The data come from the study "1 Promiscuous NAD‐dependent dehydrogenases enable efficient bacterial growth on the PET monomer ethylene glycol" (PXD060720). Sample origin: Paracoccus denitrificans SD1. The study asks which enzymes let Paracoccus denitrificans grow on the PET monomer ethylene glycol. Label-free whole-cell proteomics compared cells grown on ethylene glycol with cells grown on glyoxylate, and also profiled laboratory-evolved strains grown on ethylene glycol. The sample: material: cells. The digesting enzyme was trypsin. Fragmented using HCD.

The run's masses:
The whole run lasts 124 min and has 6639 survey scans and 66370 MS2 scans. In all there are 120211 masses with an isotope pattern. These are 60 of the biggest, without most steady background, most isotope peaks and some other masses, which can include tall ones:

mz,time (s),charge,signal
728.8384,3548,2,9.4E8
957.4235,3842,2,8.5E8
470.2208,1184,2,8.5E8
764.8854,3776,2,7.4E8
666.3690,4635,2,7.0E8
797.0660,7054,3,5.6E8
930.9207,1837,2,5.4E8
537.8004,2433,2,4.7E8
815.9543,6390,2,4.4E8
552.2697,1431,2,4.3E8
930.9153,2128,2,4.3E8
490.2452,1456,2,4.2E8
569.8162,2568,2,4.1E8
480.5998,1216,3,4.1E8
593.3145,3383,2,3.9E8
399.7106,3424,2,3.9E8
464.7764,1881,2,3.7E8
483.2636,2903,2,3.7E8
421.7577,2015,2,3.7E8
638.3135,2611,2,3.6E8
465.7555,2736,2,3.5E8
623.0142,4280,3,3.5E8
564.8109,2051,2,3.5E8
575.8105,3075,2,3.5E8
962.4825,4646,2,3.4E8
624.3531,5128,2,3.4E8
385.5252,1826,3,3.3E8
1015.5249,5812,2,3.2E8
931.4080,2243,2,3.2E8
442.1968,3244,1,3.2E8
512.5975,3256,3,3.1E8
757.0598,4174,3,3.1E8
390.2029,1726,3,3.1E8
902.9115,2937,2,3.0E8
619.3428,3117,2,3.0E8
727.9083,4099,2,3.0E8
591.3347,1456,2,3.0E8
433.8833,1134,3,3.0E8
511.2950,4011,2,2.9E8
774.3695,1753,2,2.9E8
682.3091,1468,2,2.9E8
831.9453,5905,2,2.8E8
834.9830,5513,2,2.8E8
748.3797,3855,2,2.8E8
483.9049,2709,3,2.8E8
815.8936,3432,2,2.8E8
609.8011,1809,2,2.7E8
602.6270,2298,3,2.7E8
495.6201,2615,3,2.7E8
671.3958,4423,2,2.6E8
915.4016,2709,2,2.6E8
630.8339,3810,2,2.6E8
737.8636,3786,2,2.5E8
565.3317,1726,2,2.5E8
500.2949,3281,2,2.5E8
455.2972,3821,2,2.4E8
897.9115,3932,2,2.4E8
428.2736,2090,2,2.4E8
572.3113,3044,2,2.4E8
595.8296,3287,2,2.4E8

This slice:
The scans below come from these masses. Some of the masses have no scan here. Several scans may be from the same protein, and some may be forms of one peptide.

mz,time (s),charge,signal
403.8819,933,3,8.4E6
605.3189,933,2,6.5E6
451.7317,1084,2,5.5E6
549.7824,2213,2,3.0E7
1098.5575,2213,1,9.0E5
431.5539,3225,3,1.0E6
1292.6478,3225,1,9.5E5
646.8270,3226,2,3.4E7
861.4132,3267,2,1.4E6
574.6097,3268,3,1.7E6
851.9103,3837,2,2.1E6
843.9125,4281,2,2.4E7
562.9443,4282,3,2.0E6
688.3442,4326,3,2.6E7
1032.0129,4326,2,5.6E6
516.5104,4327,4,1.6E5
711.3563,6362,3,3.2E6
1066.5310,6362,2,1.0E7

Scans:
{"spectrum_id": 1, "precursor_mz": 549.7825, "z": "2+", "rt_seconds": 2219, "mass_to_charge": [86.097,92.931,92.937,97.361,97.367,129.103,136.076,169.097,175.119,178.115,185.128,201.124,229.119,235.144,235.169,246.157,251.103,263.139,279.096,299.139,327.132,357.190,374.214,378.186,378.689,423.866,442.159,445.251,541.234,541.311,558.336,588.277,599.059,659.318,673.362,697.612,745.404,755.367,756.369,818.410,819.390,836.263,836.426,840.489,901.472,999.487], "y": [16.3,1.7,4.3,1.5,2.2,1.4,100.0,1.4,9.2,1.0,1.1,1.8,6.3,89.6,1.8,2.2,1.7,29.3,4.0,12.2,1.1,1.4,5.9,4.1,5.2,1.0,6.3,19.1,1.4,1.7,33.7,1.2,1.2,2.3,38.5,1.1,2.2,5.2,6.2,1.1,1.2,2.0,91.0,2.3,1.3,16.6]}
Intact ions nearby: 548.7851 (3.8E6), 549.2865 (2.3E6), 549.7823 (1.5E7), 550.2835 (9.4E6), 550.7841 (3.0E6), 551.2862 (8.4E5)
Ion assignments: Y immonium (136.076) | y7 (836.426) | a2 (235.144) | y6 (673.362) | y5 (558.336) | b2 (263.139) | y4 (445.251) | y8 (999.487) | L/I immonium (86.097) | int(YY-CO) (299.139) | y1 (175.119) | int(DL) (229.119) | int(YYD) (442.159) | y3 (374.214) | int(YD) (279.096) | y2 (246.157) | int(DL-CO) (201.124) | y5-NH3 (541.311) | int(YD-CO) (251.103) | y3-NH3 (357.190) | b4 (541.234) | int(YY) (327.132) | int(LA) (185.128) | y7-H2O (818.410)
Suggested sequence: VYYDLAQAR
Estimated confidence: almost certain
Alternatives: none

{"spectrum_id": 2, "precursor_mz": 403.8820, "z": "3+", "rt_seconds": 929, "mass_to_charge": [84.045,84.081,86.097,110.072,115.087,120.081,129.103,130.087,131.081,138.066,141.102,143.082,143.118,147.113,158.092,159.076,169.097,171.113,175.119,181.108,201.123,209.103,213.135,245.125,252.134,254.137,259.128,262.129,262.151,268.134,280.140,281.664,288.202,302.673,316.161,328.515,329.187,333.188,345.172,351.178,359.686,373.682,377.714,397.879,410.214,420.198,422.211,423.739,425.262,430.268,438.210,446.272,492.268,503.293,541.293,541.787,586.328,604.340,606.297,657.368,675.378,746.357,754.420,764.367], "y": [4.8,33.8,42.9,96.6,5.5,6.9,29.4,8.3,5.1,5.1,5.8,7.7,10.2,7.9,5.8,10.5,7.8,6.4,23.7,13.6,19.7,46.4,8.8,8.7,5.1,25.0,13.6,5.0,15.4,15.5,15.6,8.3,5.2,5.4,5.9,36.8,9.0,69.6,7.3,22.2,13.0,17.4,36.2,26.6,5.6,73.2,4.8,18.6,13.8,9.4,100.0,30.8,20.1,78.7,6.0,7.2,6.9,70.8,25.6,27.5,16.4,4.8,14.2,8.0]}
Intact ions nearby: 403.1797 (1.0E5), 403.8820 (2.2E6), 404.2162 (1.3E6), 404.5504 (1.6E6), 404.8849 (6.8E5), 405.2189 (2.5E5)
Ion assignments: b5 (438.210) | H immonium (110.072) | y5 (503.293) | b5-H2O (420.198) | y6 (604.340) | y3 (333.188) | b2 (209.103) | L/I immonium (86.097) | y8-H2O²⁺ (377.714) | y4 (446.272) | y7-H2O (657.368) | precursor-H2O³⁺ (397.879) | b7 (606.297) | y1 (175.119) | b4 (351.178) | y11-H2O²⁺ (492.268) | b9-H2O²⁺ (373.682) | y7 (675.378) | b3 (280.140) | b6²⁺ (268.134) | y2 (262.151) | y8-H2O (754.420) | a2 (181.108) | b6-H2O²⁺ (259.128) | int(AS) (159.076) | int(GL-CO) (143.118) | y7-H2O²⁺ (329.187) | y2-NH3 (245.125) | b9 (764.367) | int(PA) (169.097) | int(AA) (143.082) | b8-H2O²⁺ (345.172) | y6-H2O (586.328) | int(GL) (171.113) | y3-NH3 (316.161) | int(PA-CO) (141.102) | y1-NH3 (158.092) | a5 (410.214) | int(AA-CO) (115.087) | y6²⁺ (302.673) | int(AS-CO) (131.081) | b3-H2O (262.129) | b9-H2O (746.357)
Suggested sequence: HAAASPATGLASR
Estimated confidence: almost certain
Alternatives: none

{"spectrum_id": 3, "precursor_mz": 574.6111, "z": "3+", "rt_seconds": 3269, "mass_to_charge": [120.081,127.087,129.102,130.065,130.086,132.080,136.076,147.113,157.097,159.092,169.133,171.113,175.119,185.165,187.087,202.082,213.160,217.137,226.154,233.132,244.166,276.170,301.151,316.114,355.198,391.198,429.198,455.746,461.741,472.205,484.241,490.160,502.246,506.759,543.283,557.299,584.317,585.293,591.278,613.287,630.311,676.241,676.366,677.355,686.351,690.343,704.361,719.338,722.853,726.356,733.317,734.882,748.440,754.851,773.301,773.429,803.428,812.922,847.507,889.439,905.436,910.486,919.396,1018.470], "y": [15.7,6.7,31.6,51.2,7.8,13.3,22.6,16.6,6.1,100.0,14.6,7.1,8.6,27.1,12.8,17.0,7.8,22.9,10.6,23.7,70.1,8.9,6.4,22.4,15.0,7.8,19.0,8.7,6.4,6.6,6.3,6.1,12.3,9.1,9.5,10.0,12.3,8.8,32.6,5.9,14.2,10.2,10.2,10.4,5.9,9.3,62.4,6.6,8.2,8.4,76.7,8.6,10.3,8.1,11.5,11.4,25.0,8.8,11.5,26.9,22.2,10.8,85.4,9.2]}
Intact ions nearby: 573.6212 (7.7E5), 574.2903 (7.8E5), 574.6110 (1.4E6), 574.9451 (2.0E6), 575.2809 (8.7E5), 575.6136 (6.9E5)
Ion assignments: W immonium (159.092) | y7 (919.396) | y6 (733.317) | y2 (244.166) | b6 (704.361) | b5 (591.278) | y1-H2O (129.102) | int(IV-CO) (185.165) | b7 (803.428) | int(DAE) (316.114) | int(DAEI) (429.198) | y1 (147.113) | F immonium (120.081) | y3-H2O (355.198) | y5 (630.311) | y4 (502.246) | y2-H2O (226.154) | a6 (676.366) | y8 (1018.470) | b2 (276.170) | int(IV) (213.160) | b3 (391.198) | y1-NH3 (130.086) | y4-H2O (484.241) | int(CQEE) (490.160) | b6-H2O (686.351) | y5-NH3 (613.287)
Suggested sequence: FKDAEIVWCQEEPK
Estimated confidence: highly likely
Alternatives: none

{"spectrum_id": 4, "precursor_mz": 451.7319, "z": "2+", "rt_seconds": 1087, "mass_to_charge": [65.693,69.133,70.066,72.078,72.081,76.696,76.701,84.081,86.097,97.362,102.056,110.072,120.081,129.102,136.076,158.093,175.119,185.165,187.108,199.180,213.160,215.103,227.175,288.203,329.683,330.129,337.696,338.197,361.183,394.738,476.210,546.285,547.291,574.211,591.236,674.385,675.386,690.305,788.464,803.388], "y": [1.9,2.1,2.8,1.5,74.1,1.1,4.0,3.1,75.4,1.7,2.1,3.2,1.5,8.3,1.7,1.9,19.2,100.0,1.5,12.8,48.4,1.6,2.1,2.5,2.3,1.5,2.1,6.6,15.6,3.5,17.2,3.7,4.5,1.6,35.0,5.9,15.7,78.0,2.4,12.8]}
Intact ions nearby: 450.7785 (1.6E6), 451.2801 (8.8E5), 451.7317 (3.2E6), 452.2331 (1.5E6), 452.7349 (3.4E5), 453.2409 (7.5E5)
Ion assignments: a2 (185.165) | y6 (690.305) | L/I immonium (86.097) | V immonium (72.081) | b2 (213.160) | y5 (591.236) | y1 (175.119) | y4 (476.210) | y3 (361.183) | y7 (803.388) | y1-NH3 (158.093) | int(VD) (215.103) | y5-NH3 (574.211) | int(VDD) (330.129) | int(VD-CO) (187.108)
Suggested sequence: VLVDDADR
Estimated confidence: almost certain
Alternatives: none

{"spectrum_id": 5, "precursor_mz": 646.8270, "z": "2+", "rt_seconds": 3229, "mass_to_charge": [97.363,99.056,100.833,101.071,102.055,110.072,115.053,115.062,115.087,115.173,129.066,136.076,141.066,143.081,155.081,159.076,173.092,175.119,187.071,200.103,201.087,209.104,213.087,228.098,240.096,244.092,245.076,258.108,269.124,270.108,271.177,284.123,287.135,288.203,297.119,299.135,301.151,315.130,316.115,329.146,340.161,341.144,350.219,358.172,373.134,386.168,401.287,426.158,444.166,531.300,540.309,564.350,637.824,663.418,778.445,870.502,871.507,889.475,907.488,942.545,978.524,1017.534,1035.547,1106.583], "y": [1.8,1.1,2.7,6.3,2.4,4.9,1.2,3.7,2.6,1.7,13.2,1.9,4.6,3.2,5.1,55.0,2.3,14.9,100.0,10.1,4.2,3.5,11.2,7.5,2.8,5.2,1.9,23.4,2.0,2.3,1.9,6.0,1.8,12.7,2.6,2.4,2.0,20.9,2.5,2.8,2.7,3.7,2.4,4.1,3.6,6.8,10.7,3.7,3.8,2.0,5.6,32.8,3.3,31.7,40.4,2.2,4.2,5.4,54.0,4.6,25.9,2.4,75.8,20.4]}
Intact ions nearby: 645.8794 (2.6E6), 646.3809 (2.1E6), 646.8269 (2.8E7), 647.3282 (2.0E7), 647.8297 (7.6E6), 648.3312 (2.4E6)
Ion assignments: b2 (187.071) | y9 (1035.547) | a2 (159.076) | y7 (907.488) | y6 (778.445) | y4 (564.350) | y5 (663.418) | y8 (978.524) | b3 (258.108) | b4 (315.130) | y10 (1106.583) | y1 (175.119) | int(AG) (129.066) | y2 (288.203) | y3 (401.287) | int(AAG) (200.103) | b5 (386.168) | int(AG-CO) (101.071) | y7-H2O (889.475) | int(AE) (201.087) | a5 (358.172) | int(GAED) (373.134) | precursor-H2O²⁺ (637.824) | int(AA) (143.081) | b3-H2O (240.096) | int(AGAE) (329.146) | b4-H2O (297.119) | int(AA-CO) (115.087) | int(AED) (316.115) | y9-H2O (1017.534) | E immonium (102.055) | int(AE-CO) (173.092) | int(ED) (245.076) | Y immonium (136.076) | y2-NH3 (271.177) | a4 (287.135)
Suggested sequence: DAAGAEDVYILR
Estimated confidence: almost certain
Alternatives: none

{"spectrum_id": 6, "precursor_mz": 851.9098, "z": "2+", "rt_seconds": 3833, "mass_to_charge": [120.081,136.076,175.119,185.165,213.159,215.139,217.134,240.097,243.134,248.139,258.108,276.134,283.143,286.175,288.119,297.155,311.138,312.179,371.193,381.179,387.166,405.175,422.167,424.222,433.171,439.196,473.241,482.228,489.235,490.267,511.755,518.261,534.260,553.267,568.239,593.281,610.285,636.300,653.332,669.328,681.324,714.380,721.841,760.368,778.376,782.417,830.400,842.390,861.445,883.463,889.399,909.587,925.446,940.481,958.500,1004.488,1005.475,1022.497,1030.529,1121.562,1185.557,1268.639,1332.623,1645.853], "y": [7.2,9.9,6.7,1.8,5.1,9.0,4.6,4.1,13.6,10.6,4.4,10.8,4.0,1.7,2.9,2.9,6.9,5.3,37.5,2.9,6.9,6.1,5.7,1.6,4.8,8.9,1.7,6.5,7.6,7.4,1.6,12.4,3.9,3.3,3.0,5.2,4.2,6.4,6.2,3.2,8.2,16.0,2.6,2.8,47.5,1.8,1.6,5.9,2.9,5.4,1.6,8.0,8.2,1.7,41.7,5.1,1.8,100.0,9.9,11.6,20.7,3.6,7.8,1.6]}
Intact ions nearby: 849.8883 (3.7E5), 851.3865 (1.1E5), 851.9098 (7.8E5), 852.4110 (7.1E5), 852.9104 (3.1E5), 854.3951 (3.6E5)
Ion assignments: b8 (1022.497) | b6 (778.376) | y9-CH4SO (958.500) | b3 (371.193) | y10 (1185.557) | y7-CH4SO (714.380) | b2 (243.134) | b4 (518.261) | y10-CH4SO (1121.562) | int(QF) (276.134) | int(QF-CO) (248.139) | Y immonium (136.076) | a2 (215.139) | int(QFY) (439.196) | b5 (681.324) | b7 (925.446) | y11 (1332.623) | a4 (490.267) | F immonium (120.081) | int(EQF-H2O) (387.166) | int(FY) (311.138) | y4 (482.228) | a5 (653.332) | int(EQF) (405.175) | y10²⁺ (593.281) | b8-H2O (1004.488) | int(EQ) (258.108) | y5 (610.285) | int(EQ-H2O) (240.097) | int(FY-CO) (283.143) | int(EQFY) (568.239) | y8-CH4SO (861.445) | int(PAQ) (297.155) | y3 (381.179) | b6-H2O (760.368) | y12-H2O²⁺ (721.841) | b8-NH3 (1005.475) | y9²⁺ (511.755)
Suggested sequence: LEQFYPFPAQTM(ox)SK
Estimated confidence: almost certain
Alternatives: none

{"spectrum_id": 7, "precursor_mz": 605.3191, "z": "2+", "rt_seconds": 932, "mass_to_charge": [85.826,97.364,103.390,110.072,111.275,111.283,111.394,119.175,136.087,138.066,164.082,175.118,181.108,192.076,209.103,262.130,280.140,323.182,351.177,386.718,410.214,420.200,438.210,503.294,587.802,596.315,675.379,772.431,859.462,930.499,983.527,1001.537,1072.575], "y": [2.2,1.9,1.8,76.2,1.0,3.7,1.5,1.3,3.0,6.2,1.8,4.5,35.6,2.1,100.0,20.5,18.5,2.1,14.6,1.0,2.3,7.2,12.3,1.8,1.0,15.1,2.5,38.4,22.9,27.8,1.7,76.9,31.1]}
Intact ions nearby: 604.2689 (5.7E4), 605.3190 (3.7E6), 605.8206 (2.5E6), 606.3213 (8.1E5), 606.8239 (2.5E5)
The same neutral mass as scan 2, at another charge and at about the same time. Recurring here: scan 2's b2, b3, b4, b5, y1, y5 and y7.
Ion assignments: b2 (209.103) | y11 (1001.537) | H immonium (110.072) | y8 (772.431) | a2 (181.108) | y12 (1072.575) | y10 (930.499) | y9 (859.462) | b3-H2O (262.130) | b3 (280.140) | precursor-H2O²⁺ (596.315) | b4 (351.177) | b5 (438.210) | b5-H2O (420.200) | y1 (175.118) | y7 (675.379) | a5 (410.214) | a4 (323.182) | y5 (503.294) | y11-H2O (983.527) | y8²⁺ (386.718)
Suggested sequence: HAAASPATGLASR
Estimated confidence: almost certain
Alternatives: none

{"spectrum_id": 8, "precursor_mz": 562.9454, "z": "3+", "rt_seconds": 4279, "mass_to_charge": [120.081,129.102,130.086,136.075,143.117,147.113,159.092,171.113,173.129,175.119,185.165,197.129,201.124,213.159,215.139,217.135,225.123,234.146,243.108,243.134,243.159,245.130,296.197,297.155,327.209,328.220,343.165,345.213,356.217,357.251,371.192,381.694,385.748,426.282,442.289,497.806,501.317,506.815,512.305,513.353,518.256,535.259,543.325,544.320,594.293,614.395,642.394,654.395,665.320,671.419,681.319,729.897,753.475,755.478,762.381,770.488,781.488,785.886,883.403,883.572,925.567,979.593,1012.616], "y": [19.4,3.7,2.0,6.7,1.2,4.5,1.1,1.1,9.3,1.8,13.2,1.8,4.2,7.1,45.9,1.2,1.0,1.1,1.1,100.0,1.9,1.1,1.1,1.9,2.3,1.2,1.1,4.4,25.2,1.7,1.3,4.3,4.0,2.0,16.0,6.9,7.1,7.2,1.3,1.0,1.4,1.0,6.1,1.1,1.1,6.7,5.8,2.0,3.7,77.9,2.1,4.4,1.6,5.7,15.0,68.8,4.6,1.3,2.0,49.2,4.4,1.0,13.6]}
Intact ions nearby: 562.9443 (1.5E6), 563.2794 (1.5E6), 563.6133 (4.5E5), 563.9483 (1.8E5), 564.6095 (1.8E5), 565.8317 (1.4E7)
Relative to scan 6, the neutral mass is about 15.99 Da lighter. Shared peaks include that scan's b2, b3, b4 and b5. Shifted by that mass: that scan's y5 to 594.293.
Ion assignments: b2 (243.134) | a2 (215.139) | F immonium (120.081) | y7 (762.381) | Y immonium (136.075) | y1 (147.113) | y7²⁺ (381.694) | y6 (665.320) | y1-H2O (129.102) | b5 (681.319) | y1-NH3 (130.086) | int(PAQ) (297.155) | b4 (518.256) | b3 (371.192) | y5 (594.293) | y2 (234.146) | b2-H2O (225.123)
Suggested sequence: LEQFYPFPAQTMSK
Estimated confidence: almost certain
Alternatives: none

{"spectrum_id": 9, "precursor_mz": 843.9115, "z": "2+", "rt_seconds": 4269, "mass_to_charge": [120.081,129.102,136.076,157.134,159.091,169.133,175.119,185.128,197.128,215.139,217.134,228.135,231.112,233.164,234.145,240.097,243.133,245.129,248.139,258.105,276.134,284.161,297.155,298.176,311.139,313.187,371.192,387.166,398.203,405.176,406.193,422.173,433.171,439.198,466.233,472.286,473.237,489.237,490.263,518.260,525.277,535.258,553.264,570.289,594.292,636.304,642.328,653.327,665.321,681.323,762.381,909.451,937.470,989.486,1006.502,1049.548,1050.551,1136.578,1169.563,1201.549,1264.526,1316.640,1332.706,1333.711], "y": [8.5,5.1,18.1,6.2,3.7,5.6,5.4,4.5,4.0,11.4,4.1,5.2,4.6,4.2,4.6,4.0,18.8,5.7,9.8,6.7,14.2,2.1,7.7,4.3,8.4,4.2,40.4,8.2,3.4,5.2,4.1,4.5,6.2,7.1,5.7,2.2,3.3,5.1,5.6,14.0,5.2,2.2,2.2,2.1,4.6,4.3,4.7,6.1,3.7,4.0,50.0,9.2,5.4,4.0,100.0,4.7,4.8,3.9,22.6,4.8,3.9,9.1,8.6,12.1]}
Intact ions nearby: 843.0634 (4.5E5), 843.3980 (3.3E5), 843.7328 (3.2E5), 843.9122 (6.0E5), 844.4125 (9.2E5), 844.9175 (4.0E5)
Same neutral mass as scan 8, at another charge and at about the same time. Shared peaks include scan 8's b2, b3, b4, b5, y2, y5, y6 and y7.
Ion assignments: y9 (1006.502) | y7 (762.381) | b3 (371.192) | y10 (1169.563) | b2 (243.133) | Y immonium (136.076) | int(QF) (276.134) | b4 (518.260) | a2 (215.139) | int(QF-CO) (248.139) | y8 (909.451) | y11 (1316.640) | F immonium (120.081) | int(FY) (311.139) | int(EQF-H2O) (387.166) | int(PAQ) (297.155) | int(QFY) (439.198) | a5 (653.327) | y4 (466.233) | int(PF) (245.129) | a4 (490.263) | int(EQF) (405.176) | y1-H2O (129.102) | int(PFPAQT) (642.328) | y2 (234.145) | y5 (594.292) | int(PF-CO) (217.134) | b5 (681.323) | y9-NH3 (989.486) | y6 (665.321) | int(PAQT) (398.203)
Suggested sequence: LEQFYPFPAQTMSK
Estimated confidence: almost certain
Alternatives: none

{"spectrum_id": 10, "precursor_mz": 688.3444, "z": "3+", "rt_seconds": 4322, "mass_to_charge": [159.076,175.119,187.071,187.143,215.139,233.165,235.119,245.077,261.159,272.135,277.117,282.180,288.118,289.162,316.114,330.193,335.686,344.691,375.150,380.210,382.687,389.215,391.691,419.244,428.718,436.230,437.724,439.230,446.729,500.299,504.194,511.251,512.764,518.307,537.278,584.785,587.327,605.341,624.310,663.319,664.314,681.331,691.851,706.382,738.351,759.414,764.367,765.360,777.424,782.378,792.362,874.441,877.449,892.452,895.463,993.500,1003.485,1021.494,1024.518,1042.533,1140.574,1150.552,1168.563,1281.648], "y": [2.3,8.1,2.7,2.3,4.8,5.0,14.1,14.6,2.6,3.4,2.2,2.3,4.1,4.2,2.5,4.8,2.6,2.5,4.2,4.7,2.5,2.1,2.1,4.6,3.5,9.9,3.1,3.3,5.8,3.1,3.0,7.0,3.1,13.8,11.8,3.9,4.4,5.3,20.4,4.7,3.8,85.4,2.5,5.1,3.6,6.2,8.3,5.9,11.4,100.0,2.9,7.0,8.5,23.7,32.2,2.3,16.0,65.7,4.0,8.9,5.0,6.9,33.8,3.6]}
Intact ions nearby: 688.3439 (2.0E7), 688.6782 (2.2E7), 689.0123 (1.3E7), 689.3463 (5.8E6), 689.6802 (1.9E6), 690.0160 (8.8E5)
Ion assignments: y7 (782.378) | y6 (681.331) | b10 (1021.494) | b11 (1168.563) | y8 (895.463) | b9 (892.452) | y5 (624.310) | b10-H2O (1003.485) | int(DE) (245.077) | b2 (235.119) | b5 (518.307) | y4 (537.278) | b8 (777.424) | y3 (436.230) | y9 (1042.533) | y8-H2O (877.449) | y7-H2O (764.367) | y1 (175.119) | b9-H2O (874.441) | b10²⁺ (511.251) | b11-H2O (1150.552) | b8-H2O (759.414) | b9²⁺ (446.729) | b6 (605.341) | b7 (706.382) | int(FL-CO) (233.165) | a11 (1140.574) | b3-H2O (330.193) | int(LT) (215.139) | b8-H2O²⁺ (380.210) | y6-H2O (663.319) | b4 (419.244) | b6-H2O (587.327) | int(STAD) (375.150) | y2 (289.162) | int(TAD) (288.118) | y9-H2O (1024.518) | b11²⁺ (584.785) | b12 (1281.648) | y2-NH3 (272.135) | y8-H2O²⁺ (439.230) | b9-H2O²⁺ (437.724) | b5-H2O (500.299) | y9-H2O²⁺ (512.764) | int(AD) (187.071) | int(FL) (261.159) | b7-H2O²⁺ (344.691) | int(ADE) (316.114) | y7-H2O²⁺ (382.687) | b13²⁺ (691.851) | a10 (993.500) | int(LT-CO) (187.143) | int(TG) (159.076) | int(PLA) (282.180) | int(EF) (277.117) | y7²⁺ (391.691) | b8²⁺ (389.215)
Suggested sequence: HPLAVSTADEFLTGSTFNR
Estimated confidence: almost certain
Alternatives: none

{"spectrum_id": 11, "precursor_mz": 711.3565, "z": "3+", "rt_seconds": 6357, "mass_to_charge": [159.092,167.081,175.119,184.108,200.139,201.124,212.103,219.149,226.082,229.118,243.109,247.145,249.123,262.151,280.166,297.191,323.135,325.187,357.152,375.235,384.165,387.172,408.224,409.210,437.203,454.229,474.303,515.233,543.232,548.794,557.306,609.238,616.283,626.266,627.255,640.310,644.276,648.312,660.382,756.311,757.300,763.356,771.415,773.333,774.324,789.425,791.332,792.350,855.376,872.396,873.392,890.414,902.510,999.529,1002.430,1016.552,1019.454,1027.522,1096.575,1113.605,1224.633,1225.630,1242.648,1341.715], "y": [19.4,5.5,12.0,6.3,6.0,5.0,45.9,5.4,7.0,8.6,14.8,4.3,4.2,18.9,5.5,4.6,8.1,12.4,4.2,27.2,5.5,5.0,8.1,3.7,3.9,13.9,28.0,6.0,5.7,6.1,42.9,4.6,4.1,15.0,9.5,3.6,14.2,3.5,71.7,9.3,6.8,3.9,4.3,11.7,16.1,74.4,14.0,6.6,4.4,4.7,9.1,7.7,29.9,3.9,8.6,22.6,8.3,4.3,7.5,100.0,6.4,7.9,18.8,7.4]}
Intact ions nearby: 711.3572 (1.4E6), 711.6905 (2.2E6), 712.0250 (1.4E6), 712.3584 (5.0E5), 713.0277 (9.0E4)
Ion assignments: y9 (1113.605) | y6 (789.425) | y5 (660.382) | int(PN) (212.103) | y9²⁺ (557.306) | y7 (902.510) | y4 (474.303) | y3 (375.235) | y8 (1016.552) | W immonium (159.092) | y2 (262.151) | y10 (1242.648) | b7-NH3 (774.324) | b6-H2O (626.266) | b2 (243.109) | b6 (644.276) | int(EPNI) (454.229) | int(PNI) (325.187) | y1 (175.119) | b7-H2O (773.333) | b6-NH3 (627.255) | b8-NH3 (873.392) | int(VE) (229.118) | b9-NH3 (1002.430) | b9 (1019.454) | y10-NH3 (1225.630) | b8 (890.414) | y9-NH3 (1096.575) | y11 (1341.715) | b2-NH3 (226.082) | y10-H2O (1224.633) | int(PN-CO) (184.108) | y9-NH3²⁺ (548.794) | a5 (515.233) | b5 (543.232) | int(FV-CO) (219.149) | int(LS) (201.124) | int(FV) (247.145) | y6-H2O (771.415) | b4 (357.152) | int(TF) (249.123) | a6 (616.283) | y8-NH3 (999.529) | int(PNIEW) (640.310)
Suggested sequence: NQGGWTFVEPNIEWVLSR
Estimated confidence: almost certain
Alternatives: none

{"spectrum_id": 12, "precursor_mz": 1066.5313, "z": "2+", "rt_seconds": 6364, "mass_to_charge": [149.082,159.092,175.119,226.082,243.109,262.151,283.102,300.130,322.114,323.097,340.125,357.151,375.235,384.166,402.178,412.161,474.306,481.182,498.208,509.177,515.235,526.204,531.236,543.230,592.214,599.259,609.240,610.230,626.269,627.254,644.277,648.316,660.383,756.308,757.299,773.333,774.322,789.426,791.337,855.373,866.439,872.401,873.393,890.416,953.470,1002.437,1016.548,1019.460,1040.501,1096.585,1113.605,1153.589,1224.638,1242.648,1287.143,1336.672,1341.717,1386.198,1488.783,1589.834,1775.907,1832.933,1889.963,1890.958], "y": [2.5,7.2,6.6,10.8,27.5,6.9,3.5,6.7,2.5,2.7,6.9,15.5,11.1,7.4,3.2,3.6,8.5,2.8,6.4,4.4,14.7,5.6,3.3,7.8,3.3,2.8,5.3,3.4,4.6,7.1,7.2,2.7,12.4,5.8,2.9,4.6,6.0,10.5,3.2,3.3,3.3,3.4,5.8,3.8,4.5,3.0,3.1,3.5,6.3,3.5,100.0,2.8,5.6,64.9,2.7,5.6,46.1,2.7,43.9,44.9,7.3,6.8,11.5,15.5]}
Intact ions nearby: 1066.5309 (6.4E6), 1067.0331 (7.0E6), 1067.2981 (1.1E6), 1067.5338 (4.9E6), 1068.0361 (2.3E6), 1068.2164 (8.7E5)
Same neutral mass as scan 11, in a different charge state and at about the same time. Shared peaks include scan 11's y3, y4, y5, y6, y8, y9, y10 and y11.
Ion assignments: y9 (1113.605) | y10 (1242.648) | y11 (1341.717) | y13 (1589.834) | y12 (1488.783) | b2 (243.109) | y16 13C (1890.958) | b4 (357.151) | a5 (515.235) | y5 (660.383) | y16 (1889.963) | y3 (375.235) | b2-NH3 (226.082) | y6 (789.426) | y4 (474.306) | b5 (543.230) | y14 (1775.907) | b6 (644.277) | W immonium (159.092) | b6-NH3 (627.254) | b4-NH3 (340.125) | y2 (262.151) | y15 (1832.933) | b3 (300.130) | y1 (175.119) | b7-NH3 (774.322) | b8-NH3 (873.393) | b5-NH3 (526.204) | y10-H2O (1224.638) | b7-H2O (773.333) | b6-H2O (626.269) | b8 (890.416) | b3-NH3 (283.102) | y9-NH3 (1096.585) | b9 (1019.460) | b8-H2O (872.401) | int(GGWT) (402.178) | y8 (1016.548) | b9-NH3 (1002.437)
Suggested sequence: NQGGWTFVEPNIEWVLSR
Estimated confidence: almost certain
Alternatives: none

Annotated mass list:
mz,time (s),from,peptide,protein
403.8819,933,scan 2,HAAASPATGLASR,2-oxoglutarate dehydrogenase E1 component (A1AZH3)
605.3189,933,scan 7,HAAASPATGLASR,2-oxoglutarate dehydrogenase E1 component (A1AZH3)
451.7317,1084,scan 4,VLVDDADR,2-oxoglutarate dehydrogenase E1 component (A1AZH3)
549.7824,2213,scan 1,VYYDLAQAR,2-oxoglutarate dehydrogenase E1 component (A1AZH3)
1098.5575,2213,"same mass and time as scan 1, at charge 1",VYYDLAQAR,2-oxoglutarate dehydrogenase E1 component (A1AZH3)
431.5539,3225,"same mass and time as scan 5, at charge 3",DAAGAEDVYILR,2-oxoglutarate dehydrogenase E1 component (A1AZH3)
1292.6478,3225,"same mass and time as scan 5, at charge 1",DAAGAEDVYILR,2-oxoglutarate dehydrogenase E1 component (A1AZH3)
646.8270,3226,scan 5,DAAGAEDVYILR,2-oxoglutarate dehydrogenase E1 component (A1AZH3)
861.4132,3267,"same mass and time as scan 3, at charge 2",FKDAEIVWCQEEPK,2-oxoglutarate dehydrogenase E1 component (A1AZH3)
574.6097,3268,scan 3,FKDAEIVWCQEEPK,2-oxoglutarate dehydrogenase E1 component (A1AZH3)
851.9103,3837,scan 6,LEQFYPFPAQTM(ox)SK,2-oxoglutarate dehydrogenase E1 component (A1AZH3)
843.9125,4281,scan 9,LEQFYPFPAQTMSK,2-oxoglutarate dehydrogenase E1 component (A1AZH3)
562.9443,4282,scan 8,LEQFYPFPAQTMSK,2-oxoglutarate dehydrogenase E1 component (A1AZH3)
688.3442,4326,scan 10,HPLAVSTADEFLTGSTFNR,2-oxoglutarate dehydrogenase E1 component (A1AZH3)
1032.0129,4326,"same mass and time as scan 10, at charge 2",HPLAVSTADEFLTGSTFNR,2-oxoglutarate dehydrogenase E1 component (A1AZH3)
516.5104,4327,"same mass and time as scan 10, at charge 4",HPLAVSTADEFLTGSTFNR,2-oxoglutarate dehydrogenase E1 component (A1AZH3)
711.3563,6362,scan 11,NQGGWTFVEPNIEWVLSR,2-oxoglutarate dehydrogenase E1 component (A1AZH3)
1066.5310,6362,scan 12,NQGGWTFVEPNIEWVLSR,2-oxoglutarate dehydrogenase E1 component (A1AZH3)

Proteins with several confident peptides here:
- Scans 1, 2, 3, 4, 5, 6, 7, 8, 9, 10, 11 and 12: 8 peptides of 2-oxoglutarate dehydrogenase E1 component (Pden_0555, A1AZH3). These scans cover residues 826-852, 875-909, 914-945 and 959-971 of its 988 residues.